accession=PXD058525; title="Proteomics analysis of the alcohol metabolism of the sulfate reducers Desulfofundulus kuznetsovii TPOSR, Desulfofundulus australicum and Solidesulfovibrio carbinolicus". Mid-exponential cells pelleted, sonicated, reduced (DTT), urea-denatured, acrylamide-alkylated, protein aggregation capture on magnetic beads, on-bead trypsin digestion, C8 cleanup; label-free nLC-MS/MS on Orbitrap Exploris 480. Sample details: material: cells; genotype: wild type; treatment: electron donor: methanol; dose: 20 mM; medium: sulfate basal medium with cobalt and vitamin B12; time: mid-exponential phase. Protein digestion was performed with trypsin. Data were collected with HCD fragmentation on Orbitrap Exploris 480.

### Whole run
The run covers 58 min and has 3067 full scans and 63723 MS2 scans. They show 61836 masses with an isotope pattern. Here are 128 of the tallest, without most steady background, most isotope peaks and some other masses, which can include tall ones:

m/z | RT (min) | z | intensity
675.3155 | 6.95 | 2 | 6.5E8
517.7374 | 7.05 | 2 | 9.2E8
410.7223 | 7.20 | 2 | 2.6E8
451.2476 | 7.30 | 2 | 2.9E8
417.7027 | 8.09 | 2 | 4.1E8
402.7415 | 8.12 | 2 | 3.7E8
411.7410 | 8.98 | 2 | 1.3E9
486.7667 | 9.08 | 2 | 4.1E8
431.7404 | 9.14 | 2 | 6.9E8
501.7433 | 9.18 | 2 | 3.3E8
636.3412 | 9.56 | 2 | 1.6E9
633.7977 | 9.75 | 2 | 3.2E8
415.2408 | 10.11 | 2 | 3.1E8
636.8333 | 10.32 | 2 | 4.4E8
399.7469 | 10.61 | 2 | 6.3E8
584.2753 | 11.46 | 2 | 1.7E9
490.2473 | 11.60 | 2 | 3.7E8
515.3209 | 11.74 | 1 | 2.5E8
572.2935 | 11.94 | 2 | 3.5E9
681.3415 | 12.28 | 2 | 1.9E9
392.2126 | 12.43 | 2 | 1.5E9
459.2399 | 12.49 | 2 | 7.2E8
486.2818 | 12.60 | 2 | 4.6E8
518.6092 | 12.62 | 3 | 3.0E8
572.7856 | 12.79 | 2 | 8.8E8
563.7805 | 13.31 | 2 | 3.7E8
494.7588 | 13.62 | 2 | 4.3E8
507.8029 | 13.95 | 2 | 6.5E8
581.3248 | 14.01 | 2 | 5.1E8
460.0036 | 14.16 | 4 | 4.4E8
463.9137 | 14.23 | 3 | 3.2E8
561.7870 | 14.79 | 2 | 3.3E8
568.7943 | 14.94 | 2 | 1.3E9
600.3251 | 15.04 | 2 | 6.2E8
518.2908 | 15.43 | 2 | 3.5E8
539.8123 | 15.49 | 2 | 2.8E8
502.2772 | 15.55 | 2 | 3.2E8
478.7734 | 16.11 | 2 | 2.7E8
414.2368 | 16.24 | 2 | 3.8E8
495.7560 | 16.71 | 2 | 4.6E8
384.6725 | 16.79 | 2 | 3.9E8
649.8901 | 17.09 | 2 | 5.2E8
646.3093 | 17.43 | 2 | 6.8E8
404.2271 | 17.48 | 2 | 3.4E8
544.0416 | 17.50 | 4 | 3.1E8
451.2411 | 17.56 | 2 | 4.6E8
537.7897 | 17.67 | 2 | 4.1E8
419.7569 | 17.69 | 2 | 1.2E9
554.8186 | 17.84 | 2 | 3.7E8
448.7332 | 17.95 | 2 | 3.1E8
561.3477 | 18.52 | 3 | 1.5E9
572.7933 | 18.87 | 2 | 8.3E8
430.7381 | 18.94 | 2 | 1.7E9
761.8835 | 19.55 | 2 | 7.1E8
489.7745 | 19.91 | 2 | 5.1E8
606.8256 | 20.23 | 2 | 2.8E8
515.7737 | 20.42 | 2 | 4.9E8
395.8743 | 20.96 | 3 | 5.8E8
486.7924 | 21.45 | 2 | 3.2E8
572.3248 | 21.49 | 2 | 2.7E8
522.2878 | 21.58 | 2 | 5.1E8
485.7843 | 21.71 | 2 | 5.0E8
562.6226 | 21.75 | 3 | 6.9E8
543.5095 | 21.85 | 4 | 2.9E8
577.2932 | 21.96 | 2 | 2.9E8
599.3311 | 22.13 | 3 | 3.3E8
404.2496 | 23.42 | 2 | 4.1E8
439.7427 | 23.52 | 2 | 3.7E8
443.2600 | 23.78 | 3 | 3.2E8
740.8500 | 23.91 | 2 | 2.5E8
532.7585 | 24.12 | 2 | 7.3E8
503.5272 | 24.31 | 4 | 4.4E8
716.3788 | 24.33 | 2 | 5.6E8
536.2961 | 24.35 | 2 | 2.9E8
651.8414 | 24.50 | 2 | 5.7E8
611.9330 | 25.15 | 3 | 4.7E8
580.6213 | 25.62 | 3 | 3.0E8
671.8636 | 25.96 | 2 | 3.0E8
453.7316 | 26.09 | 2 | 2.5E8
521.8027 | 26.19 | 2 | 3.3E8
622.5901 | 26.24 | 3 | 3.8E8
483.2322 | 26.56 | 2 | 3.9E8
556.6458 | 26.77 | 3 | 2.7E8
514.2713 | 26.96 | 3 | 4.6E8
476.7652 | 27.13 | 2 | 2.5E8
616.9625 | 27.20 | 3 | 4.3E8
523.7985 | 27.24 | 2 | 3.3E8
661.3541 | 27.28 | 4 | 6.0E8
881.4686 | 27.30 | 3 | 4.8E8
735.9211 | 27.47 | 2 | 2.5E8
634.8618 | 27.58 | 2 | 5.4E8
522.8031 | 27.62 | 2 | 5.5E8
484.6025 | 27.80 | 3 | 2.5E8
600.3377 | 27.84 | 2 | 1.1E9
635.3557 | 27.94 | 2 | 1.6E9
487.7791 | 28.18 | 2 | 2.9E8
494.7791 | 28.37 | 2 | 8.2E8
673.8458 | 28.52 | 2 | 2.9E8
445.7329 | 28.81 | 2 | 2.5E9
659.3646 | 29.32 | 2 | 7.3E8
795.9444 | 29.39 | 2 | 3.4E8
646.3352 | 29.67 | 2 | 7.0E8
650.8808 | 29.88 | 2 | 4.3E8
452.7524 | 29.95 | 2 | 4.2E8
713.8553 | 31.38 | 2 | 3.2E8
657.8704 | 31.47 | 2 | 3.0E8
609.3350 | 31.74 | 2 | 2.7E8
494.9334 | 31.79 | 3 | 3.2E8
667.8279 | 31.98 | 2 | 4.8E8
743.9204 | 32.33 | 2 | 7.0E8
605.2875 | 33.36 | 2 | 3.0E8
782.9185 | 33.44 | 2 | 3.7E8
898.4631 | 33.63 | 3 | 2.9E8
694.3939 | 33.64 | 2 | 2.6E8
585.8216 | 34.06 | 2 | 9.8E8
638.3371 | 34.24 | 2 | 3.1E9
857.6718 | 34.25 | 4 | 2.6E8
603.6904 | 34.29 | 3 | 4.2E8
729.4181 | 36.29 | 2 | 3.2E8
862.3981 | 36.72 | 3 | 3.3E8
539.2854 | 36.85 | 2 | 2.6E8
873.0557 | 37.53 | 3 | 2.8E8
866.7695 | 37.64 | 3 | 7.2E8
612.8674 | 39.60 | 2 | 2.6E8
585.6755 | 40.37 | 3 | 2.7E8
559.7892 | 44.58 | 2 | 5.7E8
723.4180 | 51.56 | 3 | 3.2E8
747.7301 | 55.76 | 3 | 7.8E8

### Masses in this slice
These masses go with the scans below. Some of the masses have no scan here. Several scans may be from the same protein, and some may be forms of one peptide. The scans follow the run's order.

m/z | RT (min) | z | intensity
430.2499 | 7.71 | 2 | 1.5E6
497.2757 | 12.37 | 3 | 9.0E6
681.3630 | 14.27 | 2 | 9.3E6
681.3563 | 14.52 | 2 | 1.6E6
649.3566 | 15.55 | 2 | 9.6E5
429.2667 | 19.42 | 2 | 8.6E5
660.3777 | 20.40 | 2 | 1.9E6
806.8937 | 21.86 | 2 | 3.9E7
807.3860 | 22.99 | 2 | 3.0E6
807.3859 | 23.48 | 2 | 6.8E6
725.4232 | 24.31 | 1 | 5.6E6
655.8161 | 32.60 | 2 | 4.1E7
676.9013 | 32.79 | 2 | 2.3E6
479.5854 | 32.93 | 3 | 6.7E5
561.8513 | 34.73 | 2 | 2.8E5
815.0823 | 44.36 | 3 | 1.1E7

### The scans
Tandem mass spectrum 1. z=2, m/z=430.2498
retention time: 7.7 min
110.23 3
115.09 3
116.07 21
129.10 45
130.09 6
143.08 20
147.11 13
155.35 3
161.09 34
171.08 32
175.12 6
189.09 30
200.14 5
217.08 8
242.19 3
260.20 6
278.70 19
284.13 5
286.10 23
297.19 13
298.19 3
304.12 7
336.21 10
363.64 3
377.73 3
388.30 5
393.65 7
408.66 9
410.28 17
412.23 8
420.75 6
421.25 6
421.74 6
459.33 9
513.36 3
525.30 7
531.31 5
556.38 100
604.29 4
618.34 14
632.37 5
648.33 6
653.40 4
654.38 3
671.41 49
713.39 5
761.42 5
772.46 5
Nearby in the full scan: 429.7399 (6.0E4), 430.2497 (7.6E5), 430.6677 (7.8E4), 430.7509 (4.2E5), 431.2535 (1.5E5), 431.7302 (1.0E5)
Peak labels: 147.11 y1 +K | 260.20 y2 +I | 388.30 y3 +K | 459.33 y4 +A | 556.38 y5 +P | 278.70 y5(2+) | 671.41 y6 +D | 336.21 y6(2+) | 772.46 y7 +T | 189.09 b2 +ST | 304.12 b3 +D | 713.39 b7 | 129.10 y1-H2O | 130.09 y1-NH3 | 242.19 y2-H2O | 653.40 y6-H2O | 654.38 y6-NH3 | 377.73 y7-H2O(2+) | 171.08 b2-H2O | 286.10 b3-H2O | 161.09 a2 | 421.25 precursor-H2O(2+) | 421.74 precursor-NH3(2+) | 200.14 internal AK | 217.08 internal TD | 297.19 internal PAK | 410.28 internal PAKI
Suggested sequence: STDPAKIK
Estimated confidence: 99%

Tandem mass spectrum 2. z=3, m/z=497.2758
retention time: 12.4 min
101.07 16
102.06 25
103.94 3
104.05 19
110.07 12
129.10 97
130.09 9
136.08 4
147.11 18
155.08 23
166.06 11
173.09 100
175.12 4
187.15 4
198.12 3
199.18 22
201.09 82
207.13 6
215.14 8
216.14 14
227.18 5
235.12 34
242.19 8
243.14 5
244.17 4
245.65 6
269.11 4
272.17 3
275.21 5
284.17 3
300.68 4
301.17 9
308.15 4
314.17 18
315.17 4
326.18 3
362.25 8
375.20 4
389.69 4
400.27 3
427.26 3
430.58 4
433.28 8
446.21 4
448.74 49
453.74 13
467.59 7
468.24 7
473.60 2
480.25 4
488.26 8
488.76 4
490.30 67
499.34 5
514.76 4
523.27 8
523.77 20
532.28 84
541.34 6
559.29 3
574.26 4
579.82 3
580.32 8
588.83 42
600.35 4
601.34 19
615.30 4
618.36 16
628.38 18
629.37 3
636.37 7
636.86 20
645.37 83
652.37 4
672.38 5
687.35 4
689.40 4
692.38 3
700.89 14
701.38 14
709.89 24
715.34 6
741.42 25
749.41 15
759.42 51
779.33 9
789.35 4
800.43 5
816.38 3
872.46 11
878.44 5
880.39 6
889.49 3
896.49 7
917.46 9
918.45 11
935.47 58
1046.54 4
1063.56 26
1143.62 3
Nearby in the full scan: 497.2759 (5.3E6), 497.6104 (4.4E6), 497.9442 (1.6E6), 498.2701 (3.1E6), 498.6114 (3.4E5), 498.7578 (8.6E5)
Peak labels: 147.11 y1 +K | 275.21 y2 +K | 362.25 y3 +S | 433.28 y4 +A | 490.30 y5 +G | 245.65 y5(2+) | 618.36 y6 +Q | 749.41 y7 +M | 375.20 y7(2+) | 878.44 y8 +E | 935.47 y9 +G | 468.24 y9(2+) | 1063.56 y10 +K | 532.28 y10(2+) | 588.83 y11(2+) +I | 645.37 y12(2+) +L | 430.58 y12(3+) | 709.89 y13(2+) +E | 473.60 y13(3+) | 201.09 b2 +AE | 314.17 b3 +L | 427.26 b4 +I | 741.42 b7 +KGE | 872.46 b8 +M | 129.10 y1-H2O | 130.09 y1-NH3 | 600.35 y6-H2O | 601.34 y6-NH3 | 300.68 y6-H2O(2+) | 301.17 y6-NH3(2+) | 917.46 y9-H2O | 918.45 y9-NH3 | 1046.54 y10-NH3 | 523.27 y10-H2O(2+) | 523.77 y10-NH3(2+) | 579.82 y11-H2O(2+) | 580.32 y11-NH3(2+) | 636.37 y12-H2O(2+) | 636.86 y12-NH3(2+) | 700.89 y13-H2O(2+) | 701.38 y13-NH3(2+) | 173.09 a2 | 198.12 internal SK-H2O | 199.18 internal LI-CO | 215.14 internal EL-CO | 216.14 internal SK | 227.18 internal LI | 242.19 internal IK | 243.14 internal EL | 315.17 internal KGE | 446.21 internal KGEM | 101.07 immonium Q | 102.06 immonium E | 104.05 immonium M
Suggested sequence: AELIKGEMQGASKK
Estimated confidence: 99%

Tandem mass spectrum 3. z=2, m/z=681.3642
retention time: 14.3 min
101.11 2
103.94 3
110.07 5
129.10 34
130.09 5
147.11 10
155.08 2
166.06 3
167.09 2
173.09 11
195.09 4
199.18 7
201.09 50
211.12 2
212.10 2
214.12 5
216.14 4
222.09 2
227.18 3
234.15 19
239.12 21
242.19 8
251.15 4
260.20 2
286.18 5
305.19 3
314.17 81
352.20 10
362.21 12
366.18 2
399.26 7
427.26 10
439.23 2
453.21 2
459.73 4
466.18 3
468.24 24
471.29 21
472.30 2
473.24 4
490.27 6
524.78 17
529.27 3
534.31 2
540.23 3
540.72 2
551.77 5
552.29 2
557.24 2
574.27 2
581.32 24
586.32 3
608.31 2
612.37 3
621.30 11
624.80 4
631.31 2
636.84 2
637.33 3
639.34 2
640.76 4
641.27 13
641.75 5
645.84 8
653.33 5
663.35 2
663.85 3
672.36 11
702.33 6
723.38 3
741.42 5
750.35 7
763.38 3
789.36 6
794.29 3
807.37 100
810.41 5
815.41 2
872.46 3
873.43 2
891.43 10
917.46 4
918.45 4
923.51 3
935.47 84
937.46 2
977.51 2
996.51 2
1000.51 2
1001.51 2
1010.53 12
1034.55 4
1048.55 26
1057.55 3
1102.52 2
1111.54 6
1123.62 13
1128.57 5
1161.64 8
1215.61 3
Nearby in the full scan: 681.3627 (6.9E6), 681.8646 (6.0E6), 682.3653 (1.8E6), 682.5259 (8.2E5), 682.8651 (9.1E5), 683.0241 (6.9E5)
Relative to scan 2, the neutral mass is about 128.09 Da lighter. Shared peaks include scan 2's b2, b3, b4, b7, b8 and y1. Shifted by that mass: that scan's y3 to 234.15 (y2 here), y4 to 305.19 (y3 here), y5 to 362.21 (y4 here), y6 to 490.27 (y5 here), y7 to 621.30 (y6 here).
Peak labels: 147.11 y1 +K | 234.15 y2 +S | 305.19 y3 +A | 362.21 y4 +G | 490.27 y5 +Q | 621.30 y6 +M | 750.35 y7 +E | 807.37 y8 +G | 935.47 y9 +K | 468.24 y9(2+) | 1048.55 y10 +I | 524.78 y10(2+) | 1161.64 y11 +L | 581.32 y11(2+) | 645.84 y12(2+) +E | 201.09 b2 +AE | 314.17 b3 +L | 427.26 b4 +I | 612.37 b6 +KG | 741.42 b7 +E | 872.46 b8 +M | 1000.51 b9 +Q | 1057.55 b10 +G | 529.27 b10(2+) | 1128.57 b11 +A | 1215.61 b12 +S | 608.31 b12(2+) | 129.10 y1-H2O | 130.09 y1-NH3 | 216.14 y2-H2O | 473.24 y5-NH3 | 789.36 y8-H2O | 917.46 y9-H2O | 918.45 y9-NH3 | 459.73 y9-NH3(2+) | 636.84 y12-H2O(2+) | 637.33 y12-NH3(2+) | 1111.54 b11-NH3 | 173.09 a2 | 286.18 a3 | 399.26 a4 | 672.36 precursor-H2O(2+) | 199.18 internal LI-CO | 227.18 internal LI | 242.19 internal IK | 101.11 immonium K | 1001.51 b9 13C
Suggested sequence: AELIKGEMQGASK
Estimated confidence: 99%

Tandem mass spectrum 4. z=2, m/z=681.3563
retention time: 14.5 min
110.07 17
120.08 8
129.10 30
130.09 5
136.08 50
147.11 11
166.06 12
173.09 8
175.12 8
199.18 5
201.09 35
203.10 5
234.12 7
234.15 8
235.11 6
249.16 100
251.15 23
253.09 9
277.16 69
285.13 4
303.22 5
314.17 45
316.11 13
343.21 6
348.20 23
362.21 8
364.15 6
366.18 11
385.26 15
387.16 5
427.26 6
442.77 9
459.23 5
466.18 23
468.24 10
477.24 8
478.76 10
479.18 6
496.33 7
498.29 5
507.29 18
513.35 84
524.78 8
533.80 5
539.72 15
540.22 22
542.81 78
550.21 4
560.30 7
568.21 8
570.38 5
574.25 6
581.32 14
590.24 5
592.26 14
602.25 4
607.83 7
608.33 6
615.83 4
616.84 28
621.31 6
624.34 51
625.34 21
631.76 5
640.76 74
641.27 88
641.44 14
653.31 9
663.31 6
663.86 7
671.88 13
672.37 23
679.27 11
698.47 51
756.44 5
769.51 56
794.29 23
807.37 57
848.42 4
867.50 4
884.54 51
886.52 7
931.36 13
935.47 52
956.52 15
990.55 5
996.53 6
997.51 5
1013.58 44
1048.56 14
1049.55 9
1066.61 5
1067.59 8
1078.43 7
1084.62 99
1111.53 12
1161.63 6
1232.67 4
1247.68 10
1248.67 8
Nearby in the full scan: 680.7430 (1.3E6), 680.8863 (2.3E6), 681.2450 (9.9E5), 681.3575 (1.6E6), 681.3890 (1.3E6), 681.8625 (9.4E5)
Same precursor as scan 3 and at about the same time. Recurring here: that scan's y6, y8, y9, y9(2+), y10, y10(2+), y11 and y11(2+).
Peak labels: 147.11 y1 +K | 362.21 y4 +GAS | 621.31 y6 +MQ | 807.37 y8 +GE | 935.47 y9 +K | 468.24 y9(2+) | 1048.56 y10 +I | 524.78 y10(2+) | 1161.63 y11 +L | 581.32 y11(2+) | 201.09 b2 +AE | 314.17 b3 +L | 427.26 b4 +I | 129.10 y1-H2O | 130.09 y1-NH3 | 459.23 y9-H2O(2+) | 173.09 a2
Suggested sequence: AELIKGEMQGASK
Estimated confidence: 90%

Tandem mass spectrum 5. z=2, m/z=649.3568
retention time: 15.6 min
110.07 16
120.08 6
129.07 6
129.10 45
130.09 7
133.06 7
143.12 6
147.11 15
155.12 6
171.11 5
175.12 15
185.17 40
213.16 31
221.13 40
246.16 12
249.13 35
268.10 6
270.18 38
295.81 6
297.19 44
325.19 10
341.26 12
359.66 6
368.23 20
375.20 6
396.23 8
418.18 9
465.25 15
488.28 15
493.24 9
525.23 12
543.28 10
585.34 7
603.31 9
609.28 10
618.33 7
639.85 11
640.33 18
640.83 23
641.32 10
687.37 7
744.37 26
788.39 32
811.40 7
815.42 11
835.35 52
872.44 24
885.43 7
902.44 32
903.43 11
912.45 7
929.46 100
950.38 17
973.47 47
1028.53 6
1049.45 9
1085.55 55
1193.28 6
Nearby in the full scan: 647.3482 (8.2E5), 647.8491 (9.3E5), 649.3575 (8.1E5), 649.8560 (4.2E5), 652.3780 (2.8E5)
Peak labels: 175.12 y1 +R | 687.37 y6 | 744.37 y7 +G | 815.42 y8 +A | 872.44 y9 +G | 929.46 y10 +G | 1028.53 y11 +V | 1085.55 y12 +G | 543.28 y12(2+) | 213.16 b2 +VI | 270.18 b3 +G | 185.17 a2
Suggested sequence: VIGVGGAGNNAVNR
Estimated confidence: 99%

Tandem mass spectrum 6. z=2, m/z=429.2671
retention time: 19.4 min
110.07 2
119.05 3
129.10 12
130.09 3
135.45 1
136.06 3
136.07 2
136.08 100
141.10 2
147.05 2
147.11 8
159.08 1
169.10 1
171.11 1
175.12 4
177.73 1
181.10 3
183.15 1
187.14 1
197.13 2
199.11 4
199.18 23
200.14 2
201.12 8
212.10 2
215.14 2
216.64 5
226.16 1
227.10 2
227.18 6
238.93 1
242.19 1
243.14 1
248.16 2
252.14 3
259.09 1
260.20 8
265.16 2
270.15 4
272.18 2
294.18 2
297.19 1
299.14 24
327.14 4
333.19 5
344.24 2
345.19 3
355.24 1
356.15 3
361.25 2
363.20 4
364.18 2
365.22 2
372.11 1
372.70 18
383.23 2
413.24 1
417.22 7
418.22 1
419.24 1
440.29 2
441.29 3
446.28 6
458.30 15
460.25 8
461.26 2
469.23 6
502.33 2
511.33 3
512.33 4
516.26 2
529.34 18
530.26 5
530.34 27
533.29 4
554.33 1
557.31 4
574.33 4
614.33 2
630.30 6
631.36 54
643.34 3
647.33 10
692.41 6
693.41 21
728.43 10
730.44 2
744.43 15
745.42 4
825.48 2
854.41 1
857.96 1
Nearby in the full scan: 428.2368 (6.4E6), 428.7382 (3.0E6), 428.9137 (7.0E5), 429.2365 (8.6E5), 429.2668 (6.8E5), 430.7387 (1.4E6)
Peak labels: 175.12 y1 +R | 333.19 y3 +AS | 446.28 y4 +L | 574.33 y5 +Q | 631.36 y6 +G | 227.18 b2 +LL | 557.31 y5-NH3 | 614.33 y6-NH3 | 199.18 a2
Suggested sequence: LLGQLASR
Estimated confidence: 99%
Further peaks fit a co-eluting peptide: YYAPTLK (2+, m/z 428.24): 147.11 y1 | 260.20 y2 | 327.14 b2 | 361.25 y3 | 458.30 y4 | 529.34 y5 | 692.41 y6

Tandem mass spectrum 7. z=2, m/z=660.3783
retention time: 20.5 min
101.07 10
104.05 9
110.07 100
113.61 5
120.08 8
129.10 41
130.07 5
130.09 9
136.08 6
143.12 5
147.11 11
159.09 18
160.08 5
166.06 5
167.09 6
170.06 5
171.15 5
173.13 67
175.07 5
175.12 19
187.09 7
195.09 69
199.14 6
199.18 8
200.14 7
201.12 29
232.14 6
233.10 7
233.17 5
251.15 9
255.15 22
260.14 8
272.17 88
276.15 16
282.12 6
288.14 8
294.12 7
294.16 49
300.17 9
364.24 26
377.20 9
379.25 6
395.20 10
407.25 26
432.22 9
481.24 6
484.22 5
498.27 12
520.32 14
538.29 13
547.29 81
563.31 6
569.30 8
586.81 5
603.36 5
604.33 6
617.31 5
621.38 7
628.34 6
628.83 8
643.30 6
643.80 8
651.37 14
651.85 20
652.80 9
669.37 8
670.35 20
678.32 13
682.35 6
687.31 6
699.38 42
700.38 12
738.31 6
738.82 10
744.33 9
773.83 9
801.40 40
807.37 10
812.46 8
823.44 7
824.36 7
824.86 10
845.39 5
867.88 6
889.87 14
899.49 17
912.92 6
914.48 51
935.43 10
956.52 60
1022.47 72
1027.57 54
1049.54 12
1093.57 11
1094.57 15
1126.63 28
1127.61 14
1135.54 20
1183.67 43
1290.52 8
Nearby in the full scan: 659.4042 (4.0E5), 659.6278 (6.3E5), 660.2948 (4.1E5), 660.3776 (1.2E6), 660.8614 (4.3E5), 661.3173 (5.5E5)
Peak labels: 175.12 y1 +R | 232.14 y2 +G | 699.38 y6 | 812.46 y7 +L | 899.49 y8 +S | 956.52 y9 +G | 1093.57 y10 +H | 547.29 y10(2+) | 364.24 b3 +ILH | 621.38 b6 +GSL | 682.35 y6-NH3 | 538.29 y10-H2O(2+) | 603.36 b6-H2O | 1127.61 b11-H2O | 199.18 a2 | 651.37 precursor-H2O(2+) | 282.12 internal HGS | 395.20 internal LHGS | 101.07 immonium Q | 110.07 immonium H | 1094.57 y10 13C
Suggested sequence: ILHGSLPLQEGR
Estimated confidence: 99%

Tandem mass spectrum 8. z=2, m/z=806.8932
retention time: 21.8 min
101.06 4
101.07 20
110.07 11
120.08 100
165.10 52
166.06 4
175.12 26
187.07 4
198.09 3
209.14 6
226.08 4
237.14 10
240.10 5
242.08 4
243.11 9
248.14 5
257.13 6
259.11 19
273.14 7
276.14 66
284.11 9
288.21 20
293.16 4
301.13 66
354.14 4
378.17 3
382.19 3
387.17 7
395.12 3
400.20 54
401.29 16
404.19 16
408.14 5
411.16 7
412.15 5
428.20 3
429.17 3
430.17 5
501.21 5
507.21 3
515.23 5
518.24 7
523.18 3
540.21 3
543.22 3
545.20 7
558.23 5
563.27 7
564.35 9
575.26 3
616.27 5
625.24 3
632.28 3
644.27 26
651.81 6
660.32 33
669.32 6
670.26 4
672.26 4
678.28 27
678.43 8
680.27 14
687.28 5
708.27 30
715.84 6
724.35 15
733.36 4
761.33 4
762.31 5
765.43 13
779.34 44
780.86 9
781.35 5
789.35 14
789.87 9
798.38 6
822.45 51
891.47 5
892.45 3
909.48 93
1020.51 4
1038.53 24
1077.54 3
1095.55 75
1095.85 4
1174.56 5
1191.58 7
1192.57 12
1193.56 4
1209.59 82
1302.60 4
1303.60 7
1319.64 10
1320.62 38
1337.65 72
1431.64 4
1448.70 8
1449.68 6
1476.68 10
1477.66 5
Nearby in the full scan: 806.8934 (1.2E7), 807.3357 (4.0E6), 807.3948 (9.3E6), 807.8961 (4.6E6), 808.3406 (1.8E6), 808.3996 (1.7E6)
Peak labels: 175.12 y1 +R | 288.21 y2 +I | 401.29 y3 +I | 564.35 y4 +Y | 765.43 y6 +SN | 822.45 y7 +G | 909.48 y8 +S | 1038.53 y9 +E | 1095.55 y10 +G | 1209.59 y11 +N | 1337.65 y12 +Q | 733.36 y13(2+) +Q | 276.14 b2 +FQ | 404.19 b3 +Q | 518.24 b4 +N | 575.26 b5 +G | 891.47 y8-H2O | 892.45 y8-NH3 | 1020.51 y9-H2O | 1077.54 y10-H2O | 1191.58 y11-H2O | 1192.57 y11-NH3 | 1319.64 y12-H2O | 1320.62 y12-NH3 | 660.32 y12-H2O(2+) | 1448.70 y13-NH3 | 724.35 y13-H2O(2+) | 259.11 b2-NH3 | 387.17 b3-NH3 | 501.21 b4-NH3 | 558.23 b5-NH3 | 687.28 b6-NH3 | 248.14 a2 | 798.38 precursor-NH3(2+) | 187.07 internal GE | 243.11 internal QN | 257.13 internal QQ | 429.17 internal QNGE | 101.07 immonium Q | 120.08 immonium F
Suggested sequence: FQQNGESGSNYIIR
Estimated confidence: 99%

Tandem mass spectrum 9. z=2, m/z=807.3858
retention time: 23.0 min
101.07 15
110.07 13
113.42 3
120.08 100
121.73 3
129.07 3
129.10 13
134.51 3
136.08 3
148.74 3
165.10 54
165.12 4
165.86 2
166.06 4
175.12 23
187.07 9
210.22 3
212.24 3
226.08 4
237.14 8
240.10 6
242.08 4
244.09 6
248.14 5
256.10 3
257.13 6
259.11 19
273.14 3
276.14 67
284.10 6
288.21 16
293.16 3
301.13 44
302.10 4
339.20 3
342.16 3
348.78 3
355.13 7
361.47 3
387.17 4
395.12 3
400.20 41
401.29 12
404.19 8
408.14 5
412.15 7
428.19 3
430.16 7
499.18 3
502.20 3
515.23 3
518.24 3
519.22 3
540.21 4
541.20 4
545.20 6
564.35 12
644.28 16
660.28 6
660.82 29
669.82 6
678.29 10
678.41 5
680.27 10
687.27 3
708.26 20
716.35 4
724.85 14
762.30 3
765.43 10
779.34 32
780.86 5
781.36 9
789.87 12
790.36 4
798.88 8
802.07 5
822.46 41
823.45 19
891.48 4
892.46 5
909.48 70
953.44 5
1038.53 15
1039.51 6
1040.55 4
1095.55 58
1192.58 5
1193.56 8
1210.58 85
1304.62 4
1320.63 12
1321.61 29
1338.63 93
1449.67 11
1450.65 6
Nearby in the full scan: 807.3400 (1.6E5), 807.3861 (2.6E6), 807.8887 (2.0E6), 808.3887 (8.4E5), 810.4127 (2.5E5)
Relative to scan 8, the neutral mass is about 0.99 Da heavier. Shared peaks include scan 8's y2, y3, y4, y6, y7, y8, y9 and y10. Shifted by that mass: scan 8's b4 to 519.22, y11 to 1210.58, y12 to 1338.63.
Peak labels: 175.12 y1 +R | 288.21 y2 +I | 401.29 y3 +I | 564.35 y4 +Y | 765.43 y6 +SN | 822.46 y7 +G | 909.48 y8 +S | 1038.53 y9 +E | 1095.55 y10 +G | 1210.58 y11 +N[+0.9840] | 1338.63 y12 +Q | 669.82 y12(2+) | 276.14 b2 +FQ | 404.19 b3 +Q | 519.22 b4 +N[+0.9840] | 891.48 y8-H2O | 892.46 y8-NH3 | 1193.56 y11-NH3 | 1320.63 y12-H2O | 1321.61 y12-NH3 | 660.82 y12-H2O(2+) | 1449.67 y13-NH3 | 724.85 y13-H2O(2+) | 259.11 b2-NH3 | 387.17 b3-NH3 | 502.20 b4-NH3 | 248.14 a2 | 187.07 internal GE | 244.09 internal QN[+0.9840] | 257.13 internal QQ | 302.10 internal N[+0.9840]GE | 101.07 immonium Q | 120.08 immonium F | 136.08 immonium Y
Suggested sequence: FQQN[+0.9840]GESGSNYIIR
Estimated confidence: 99%

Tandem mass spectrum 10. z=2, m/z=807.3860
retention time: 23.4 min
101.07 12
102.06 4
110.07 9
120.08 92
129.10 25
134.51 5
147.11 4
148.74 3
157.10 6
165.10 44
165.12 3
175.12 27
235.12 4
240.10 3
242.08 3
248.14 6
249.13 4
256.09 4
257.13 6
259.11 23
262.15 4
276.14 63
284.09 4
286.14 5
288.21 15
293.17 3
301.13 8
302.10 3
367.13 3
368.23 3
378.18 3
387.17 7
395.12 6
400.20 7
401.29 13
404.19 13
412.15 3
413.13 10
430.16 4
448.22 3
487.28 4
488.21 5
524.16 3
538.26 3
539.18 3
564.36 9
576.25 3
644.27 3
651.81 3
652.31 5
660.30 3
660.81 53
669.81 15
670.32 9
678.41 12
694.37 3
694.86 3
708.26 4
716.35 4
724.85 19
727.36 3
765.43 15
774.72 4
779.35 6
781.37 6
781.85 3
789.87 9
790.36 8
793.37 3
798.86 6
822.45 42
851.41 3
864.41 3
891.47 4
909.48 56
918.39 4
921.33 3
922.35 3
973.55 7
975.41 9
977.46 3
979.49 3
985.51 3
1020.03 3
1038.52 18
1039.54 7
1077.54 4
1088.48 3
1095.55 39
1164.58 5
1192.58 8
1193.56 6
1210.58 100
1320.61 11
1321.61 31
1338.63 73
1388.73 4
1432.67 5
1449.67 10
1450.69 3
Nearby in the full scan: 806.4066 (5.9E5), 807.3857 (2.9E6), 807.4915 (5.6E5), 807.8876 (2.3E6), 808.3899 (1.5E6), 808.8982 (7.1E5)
Same precursor as scan 9 and at about the same time. The peaks in common include that scan's y6, y7, y8, y9, y10, y11, y12 and y12(2+).
Peak labels: 175.12 y1 +R | 288.21 y2 +I | 401.29 y3 +I | 564.36 y4 +Y | 765.43 y6 +SN | 822.45 y7 +G | 909.48 y8 +S | 1038.52 y9 +E | 1095.55 y10 +G | 1210.58 y11 +N[+0.9840] | 1338.63 y12 +Q | 669.81 y12(2+) | 276.14 b2 +FQ | 404.19 b3 +Q | 576.25 b5 +N[+0.9840]G | 891.47 y8-H2O | 1077.54 y10-H2O | 1192.58 y11-H2O | 1193.56 y11-NH3 | 1320.61 y12-H2O | 1321.61 y12-NH3 | 660.81 y12-H2O(2+) | 1449.67 y13-NH3 | 724.85 y13-H2O(2+) | 259.11 b2-NH3 | 387.17 b3-NH3 | 248.14 a2 | 798.86 precursor-NH3(2+) | 257.13 internal QQ | 284.09 internal N[+0.9840]GE-H2O | 302.10 internal N[+0.9840]GE | 101.07 immonium Q | 102.06 immonium E | 120.08 immonium F
Suggested sequence: FQQN[+0.9840]GESGSNYIIR
Estimated confidence: 99%

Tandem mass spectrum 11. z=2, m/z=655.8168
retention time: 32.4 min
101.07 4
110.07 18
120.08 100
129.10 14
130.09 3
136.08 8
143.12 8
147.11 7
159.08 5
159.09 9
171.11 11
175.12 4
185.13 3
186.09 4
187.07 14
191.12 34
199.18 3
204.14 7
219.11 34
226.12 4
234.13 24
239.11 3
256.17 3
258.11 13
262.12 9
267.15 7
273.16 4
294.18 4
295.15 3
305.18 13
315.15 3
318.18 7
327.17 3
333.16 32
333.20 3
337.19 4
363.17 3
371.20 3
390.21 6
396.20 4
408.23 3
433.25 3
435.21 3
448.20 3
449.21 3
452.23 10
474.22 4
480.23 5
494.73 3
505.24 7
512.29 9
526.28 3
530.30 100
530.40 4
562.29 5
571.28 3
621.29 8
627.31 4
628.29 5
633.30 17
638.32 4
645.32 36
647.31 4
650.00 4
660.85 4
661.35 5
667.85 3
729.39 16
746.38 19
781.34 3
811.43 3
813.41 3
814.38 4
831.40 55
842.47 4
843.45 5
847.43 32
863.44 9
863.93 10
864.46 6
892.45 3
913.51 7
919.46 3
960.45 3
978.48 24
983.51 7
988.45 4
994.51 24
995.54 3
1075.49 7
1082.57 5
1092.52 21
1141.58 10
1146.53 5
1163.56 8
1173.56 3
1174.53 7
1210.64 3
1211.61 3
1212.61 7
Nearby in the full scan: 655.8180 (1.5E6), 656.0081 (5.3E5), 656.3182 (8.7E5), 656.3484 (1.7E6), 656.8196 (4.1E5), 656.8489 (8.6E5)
Peak labels: 147.11 y1 +K | 204.14 y2 +G | 305.18 y3 +T | 530.30 y5 +PQ | 645.32 y6 +D | 831.40 y7 +W | 978.48 y8 +F | 1092.52 y9 +N | 1163.56 y10 +A | 219.11 b2 +FA | 333.16 b3 +N | 480.23 b4 +F | 781.34 b6 +WD | 129.10 y1-H2O | 130.09 y1-NH3 | 512.29 y5-H2O | 627.31 y6-H2O | 628.29 y6-NH3 | 814.38 y7-NH3 | 1075.49 y9-NH3 | 1146.53 y10-NH3 | 315.15 b3-H2O | 191.12 a2 | 452.23 a4 | 647.31 precursor-NH3(2+) | 159.08 internal TG | 186.09 internal AN | 226.12 internal PQ | 234.13 internal NF-CO | 262.12 internal NF | 327.17 internal PQT | 448.20 internal NFW | 101.07 immonium Q | 120.08 immonium F | 159.09 immonium W
Suggested sequence: FANFWDPQTGK
Estimated confidence: 99%
Further peaks fit a co-eluting peptide: VAFFTIQDASGR (2+, m/z 656.34): 171.11 b2 | 175.12 y1 | 318.18 b3 | 390.21 y4 | 505.24 y5 | 633.30 y6 | 746.38 y7 | 847.43 y8 | 994.51 y9 | 1141.58 y10 | 1212.61 y11

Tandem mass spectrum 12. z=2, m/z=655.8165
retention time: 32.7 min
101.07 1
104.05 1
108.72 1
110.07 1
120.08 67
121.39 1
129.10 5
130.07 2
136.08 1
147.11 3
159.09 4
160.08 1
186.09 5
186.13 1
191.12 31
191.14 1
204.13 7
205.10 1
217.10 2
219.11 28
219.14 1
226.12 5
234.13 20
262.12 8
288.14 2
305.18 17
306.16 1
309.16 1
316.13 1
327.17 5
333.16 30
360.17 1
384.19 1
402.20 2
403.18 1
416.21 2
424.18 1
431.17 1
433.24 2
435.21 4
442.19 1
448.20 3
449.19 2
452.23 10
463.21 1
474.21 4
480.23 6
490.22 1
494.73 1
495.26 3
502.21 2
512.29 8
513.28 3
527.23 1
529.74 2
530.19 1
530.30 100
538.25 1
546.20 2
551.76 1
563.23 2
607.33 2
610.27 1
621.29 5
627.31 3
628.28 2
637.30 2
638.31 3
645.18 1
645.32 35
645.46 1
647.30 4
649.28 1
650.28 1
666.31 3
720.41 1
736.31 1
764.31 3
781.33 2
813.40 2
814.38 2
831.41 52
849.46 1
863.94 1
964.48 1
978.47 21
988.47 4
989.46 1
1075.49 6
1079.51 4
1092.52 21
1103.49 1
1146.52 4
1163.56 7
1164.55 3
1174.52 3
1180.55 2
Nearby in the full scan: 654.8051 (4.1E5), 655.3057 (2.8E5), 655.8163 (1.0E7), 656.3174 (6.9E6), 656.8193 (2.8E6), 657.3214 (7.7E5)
Same precursor as scan 11 and at about the same time. Recurring here: scan 11's y2, y3, y5, y6, y7, y8, y9 and y10.
Peak labels: 147.11 y1 +K | 204.13 y2 +G | 305.18 y3 +T | 433.24 y4 +Q | 530.30 y5 +P | 645.32 y6 +D | 831.41 y7 +W | 978.47 y8 +F | 1092.52 y9 +N | 1163.56 y10 +A | 219.11 b2 +FA | 333.16 b3 +N | 480.23 b4 +F | 666.31 b5 +W | 781.33 b6 +D | 129.10 y1-H2O | 186.13 y2-H2O | 416.21 y4-NH3 | 512.29 y5-H2O | 513.28 y5-NH3 | 627.31 y6-H2O | 813.40 y7-H2O | 814.38 y7-NH3 | 1075.49 y9-NH3 | 538.25 y9-NH3(2+) | 316.13 b3-NH3 | 649.28 b5-NH3 | 764.31 b6-NH3 | 191.12 a2 | 452.23 a4 | 647.30 precursor-NH3(2+) | 186.09 internal AN | 226.12 internal PQ | 234.13 internal NF-CO | 262.12 internal NF | 309.16 internal PQT-H2O | 327.17 internal PQT | 384.19 internal PQTG | 442.19 internal DPQT | 448.20 internal NFW | 527.23 internal WDPQ | 563.23 internal NFWD | 101.07 immonium Q | 120.08 immonium F | 159.09 immonium W
Suggested sequence: FANFWDPQTGK
Estimated confidence: 99%

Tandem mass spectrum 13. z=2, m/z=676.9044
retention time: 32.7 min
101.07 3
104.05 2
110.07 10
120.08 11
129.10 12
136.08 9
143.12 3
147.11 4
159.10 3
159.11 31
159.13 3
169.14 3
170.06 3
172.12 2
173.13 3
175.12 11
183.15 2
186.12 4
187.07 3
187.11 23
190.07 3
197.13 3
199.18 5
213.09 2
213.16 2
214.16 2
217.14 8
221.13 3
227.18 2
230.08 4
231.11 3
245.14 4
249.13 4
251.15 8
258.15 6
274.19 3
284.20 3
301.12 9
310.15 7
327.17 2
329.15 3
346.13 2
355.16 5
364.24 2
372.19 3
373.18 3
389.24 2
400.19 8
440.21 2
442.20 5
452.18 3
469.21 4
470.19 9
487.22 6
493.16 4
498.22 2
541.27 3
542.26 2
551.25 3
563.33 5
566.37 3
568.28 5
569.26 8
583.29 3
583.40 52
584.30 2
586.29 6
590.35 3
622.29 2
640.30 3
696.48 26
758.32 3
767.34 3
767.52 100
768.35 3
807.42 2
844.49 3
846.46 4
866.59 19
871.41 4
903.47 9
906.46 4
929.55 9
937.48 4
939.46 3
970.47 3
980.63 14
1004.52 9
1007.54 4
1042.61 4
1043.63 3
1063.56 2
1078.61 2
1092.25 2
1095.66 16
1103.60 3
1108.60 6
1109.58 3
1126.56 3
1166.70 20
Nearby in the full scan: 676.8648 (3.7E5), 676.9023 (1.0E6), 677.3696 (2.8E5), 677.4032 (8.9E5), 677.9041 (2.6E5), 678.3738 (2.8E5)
Peak labels: 175.12 y1 +R | 274.19 y2 +V | 583.40 y5 +PLV | 696.48 y6 +L | 767.52 y7 +A | 866.59 y8 +V | 980.63 y9 +N | 1095.66 y10 +D | 1166.70 y11 +A | 187.11 b2 +SV | 258.15 b3 +A | 373.18 b4 +D | 487.22 b5 +N | 586.29 b6 +V | 566.37 y5-NH3 | 355.16 b4-H2O | 469.21 b5-H2O | 470.19 b5-NH3 | 568.28 b6-H2O | 569.26 b6-NH3 | 640.30 b7-NH3 | 159.11 a2 | 187.07 internal AD | 213.16 internal LV | 230.08 internal DN | 284.20 internal VAL | 301.12 internal ADN | 329.15 internal DNV | 400.19 internal VADN
Suggested sequence: SVADNVALPLVVR
Estimated confidence: 99%
Further peaks fit a co-eluting peptide: FTVTGPADFGALR (2+, m/z 676.36): 249.13 b2 | 563.33 y5 | 846.46 y8 | 903.47 y9 | 1004.52 y10 | 1103.60 y11

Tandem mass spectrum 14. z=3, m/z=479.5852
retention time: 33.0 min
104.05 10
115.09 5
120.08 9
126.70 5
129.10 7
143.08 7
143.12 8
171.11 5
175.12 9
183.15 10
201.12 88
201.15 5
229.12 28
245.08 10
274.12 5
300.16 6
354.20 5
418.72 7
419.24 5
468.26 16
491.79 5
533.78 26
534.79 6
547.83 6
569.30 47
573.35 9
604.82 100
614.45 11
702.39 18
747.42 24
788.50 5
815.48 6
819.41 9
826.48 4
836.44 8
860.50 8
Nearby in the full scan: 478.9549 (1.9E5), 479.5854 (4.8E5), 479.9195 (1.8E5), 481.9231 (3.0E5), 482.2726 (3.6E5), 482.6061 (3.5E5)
Peak labels: 175.12 y1 +R | 354.20 y6(2+) | 836.44 y7 +E | 418.72 y7(2+) | 468.26 y8(2+) +V | 533.78 y9(2+) +M | 569.30 y10(2+) +A | 604.82 y11(2+) +A | 229.12 b2 +DL | 300.16 b3 +A | 819.41 y7-NH3 | 201.12 a2 | 115.09 internal AA-CO | 143.08 internal AA | 274.12 internal AAM | 104.05 immonium M | 120.08 immonium F
Suggested sequence: DLAAMVEAGTFRR
Estimated confidence: 99%

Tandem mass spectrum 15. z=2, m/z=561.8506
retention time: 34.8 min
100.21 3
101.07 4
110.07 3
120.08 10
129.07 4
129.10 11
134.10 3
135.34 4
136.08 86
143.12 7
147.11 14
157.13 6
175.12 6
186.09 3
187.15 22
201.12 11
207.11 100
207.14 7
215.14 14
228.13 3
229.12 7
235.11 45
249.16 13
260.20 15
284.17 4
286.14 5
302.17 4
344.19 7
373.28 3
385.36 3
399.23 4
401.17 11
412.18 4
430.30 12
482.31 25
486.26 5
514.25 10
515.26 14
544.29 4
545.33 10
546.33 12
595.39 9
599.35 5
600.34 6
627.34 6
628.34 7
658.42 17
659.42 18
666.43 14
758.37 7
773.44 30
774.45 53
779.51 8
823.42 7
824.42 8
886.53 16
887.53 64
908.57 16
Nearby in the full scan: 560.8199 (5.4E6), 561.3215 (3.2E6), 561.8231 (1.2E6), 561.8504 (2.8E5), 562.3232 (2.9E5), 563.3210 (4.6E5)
Peak labels: 175.12 y1 +R | 482.31 y4 +PPL | 595.39 y5 +L | 666.43 y6 +A | 779.51 y7 +L | 908.57 y8 +E | 215.14 b2 +TI | 344.19 b3 +E | 187.15 a2
Suggested sequence: TIELALPPLR
Estimated confidence: 90%
Further peaks fit a co-eluting peptide: AYLDIDGIIK (2+, m/z 560.82): 147.11 y1 | 235.11 b2 | 260.20 y2 | 373.28 y3 | 430.30 y4 | 545.33 y5 | 658.42 y6 | 773.44 y7 | 886.53 y8

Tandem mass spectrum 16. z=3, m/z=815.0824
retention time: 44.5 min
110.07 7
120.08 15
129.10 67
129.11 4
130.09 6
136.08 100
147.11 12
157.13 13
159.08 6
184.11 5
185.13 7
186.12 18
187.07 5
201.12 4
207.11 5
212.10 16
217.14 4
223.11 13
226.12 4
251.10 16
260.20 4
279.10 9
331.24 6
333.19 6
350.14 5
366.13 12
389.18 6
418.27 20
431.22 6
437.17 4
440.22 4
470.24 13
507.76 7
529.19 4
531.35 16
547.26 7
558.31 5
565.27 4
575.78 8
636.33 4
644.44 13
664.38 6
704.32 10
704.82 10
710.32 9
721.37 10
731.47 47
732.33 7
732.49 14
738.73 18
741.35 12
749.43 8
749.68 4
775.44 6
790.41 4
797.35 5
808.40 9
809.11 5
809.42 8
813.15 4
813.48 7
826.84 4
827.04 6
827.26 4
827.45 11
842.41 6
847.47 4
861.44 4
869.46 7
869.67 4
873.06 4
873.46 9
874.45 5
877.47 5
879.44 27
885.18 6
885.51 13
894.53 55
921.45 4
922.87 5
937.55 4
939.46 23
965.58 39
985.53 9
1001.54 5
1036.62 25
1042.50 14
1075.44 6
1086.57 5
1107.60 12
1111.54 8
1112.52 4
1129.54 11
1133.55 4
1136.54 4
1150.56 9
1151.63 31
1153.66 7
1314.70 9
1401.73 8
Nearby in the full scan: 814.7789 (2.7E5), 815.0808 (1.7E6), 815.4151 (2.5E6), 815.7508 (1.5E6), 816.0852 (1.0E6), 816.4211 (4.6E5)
Peak labels: 147.11 y1 +K | 260.20 y2 +I | 331.24 y3 +A | 418.27 y4 +S | 531.35 y5 +L | 644.44 y6 +L | 731.47 y7 +S | 894.53 y8 +Y | 965.58 y9 +A | 1036.62 y10 +A | 1151.63 y11 +D | 1314.70 y12 +Y | 1401.73 y13 +S | 333.19 b3 +FGK | 558.31 b6 +PGA | 721.37 b7 +Y | 808.40 b8 +S | 879.44 b9 +A | 440.22 b9(2+) | 1042.50 b10 +Y | 1129.54 b11 +S | 565.27 b11(2+) | 704.32 b13(2+) +YD | 129.10 y1-H2O | 130.09 y1-NH3 | 201.12 y4-NH3(2+) | 809.42 y15-H2O(2+) | 207.11 b4-NH3(2+) | 470.24 b5-NH3 | 861.44 b9-H2O | 431.22 b9-H2O(2+) | 1111.54 b11-H2O | 1112.52 b11-NH3 | 157.13 internal AI-CO | 159.08 internal SA | 185.13 internal AI | 186.12 internal GK | 187.07 internal DA | 223.11 internal YS-CO | 226.12 internal PGA | 251.10 internal YS | 279.10 internal YD | 350.14 internal YDA | 366.13 internal SYD | 389.18 internal PGAY | 437.17 internal SYDA | 529.19 internal YSYD | 547.26 internal PGAYSA | 120.08 immonium F | 136.08 immonium Y | 704.82 b13(2+) 13C
Suggested sequence: FGKPGAYSAYSYDAAYSLLSAIK
Estimated confidence: 99%

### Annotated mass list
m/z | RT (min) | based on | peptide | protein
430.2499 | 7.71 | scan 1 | STDPAKIK | Branched-chain amino acid ABC transporter substrate-binding protein (A0A4P6HPU2)
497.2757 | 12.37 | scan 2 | AELIKGEMQGASKK | Branched-chain amino acid ABC transporter substrate-binding protein (A0A4P6HPU2)
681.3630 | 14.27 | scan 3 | AELIKGEMQGASK | Branched-chain amino acid ABC transporter substrate-binding protein (A0A4P6HPU2)
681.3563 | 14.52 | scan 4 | AELIKGEMQGASK | Branched-chain amino acid ABC transporter substrate-binding protein (A0A4P6HPU2)
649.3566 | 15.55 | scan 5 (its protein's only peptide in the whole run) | VIGVGGAGNNAVNR | ftsZ (rests on one peptide)
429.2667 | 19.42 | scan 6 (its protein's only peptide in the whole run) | LLGQLASR | Uncharacterized protein (A0A4P6HFY4) (rests on one peptide)
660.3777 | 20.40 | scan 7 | ILHGSLPLQEGR | Cell division ATP-binding protein FtsE (A0A4P6HH22)
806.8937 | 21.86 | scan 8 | FQQNGESGSNYIIR | Branched-chain amino acid ABC transporter substrate-binding protein (A0A4P6HPU2)
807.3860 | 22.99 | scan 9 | FQQN[+0.9840]GESGSNYIIR | Branched-chain amino acid ABC transporter substrate-binding protein (A0A4P6HPU2)
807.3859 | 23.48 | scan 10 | FQQN[+0.9840]GESGSNYIIR | Branched-chain amino acid ABC transporter substrate-binding protein (A0A4P6HPU2)
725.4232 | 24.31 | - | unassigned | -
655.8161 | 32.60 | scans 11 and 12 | FANFWDPQTGK | Branched-chain amino acid ABC transporter substrate-binding protein (A0A4P6HPU2)
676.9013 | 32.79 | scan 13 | SVADNVALPLVVR | Cell division ATP-binding protein FtsE (A0A4P6HH22)
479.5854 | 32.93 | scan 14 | DLAAMVEAGTFRR | Fis family transcriptional regulator (A0A4P6HQF0)
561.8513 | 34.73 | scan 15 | TIELALPPLR | Fis family transcriptional regulator (A0A4P6HQF0)
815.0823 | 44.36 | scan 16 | FGKPGAYSAYSYDAAYSLLSAIK | Branched-chain amino acid ABC transporter substrate-binding protein (A0A4P6HPU2)

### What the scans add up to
- Scans 1, 2, 3, 4, 8, 9, 10, 11, 12 and 16: 6 peptides of Branched-chain amino acid ABC transporter substrate-binding protein (C3Y92_19645, A0A4P6HPU2, Solidesulfovibrio carbinolicus). These scans cover residues 292-314, 318-339, 342-355 and 362-372 of its 374 residues.
- Scans 7 and 13: 2 peptides of Cell division ATP-binding protein FtsE (C3Y92_00315, A0A4P6HH22, Solidesulfovibrio carbinolicus). These scans cover residues 46-57 and 94-106 of its 231 residues.
- Scans 14 and 15: 2 peptides of Fis family transcriptional regulator (C3Y92_09520, A0A4P6HQF0, Solidesulfovibrio carbinolicus). These scans cover residues 281-293 and 301-310 of its 479 residues.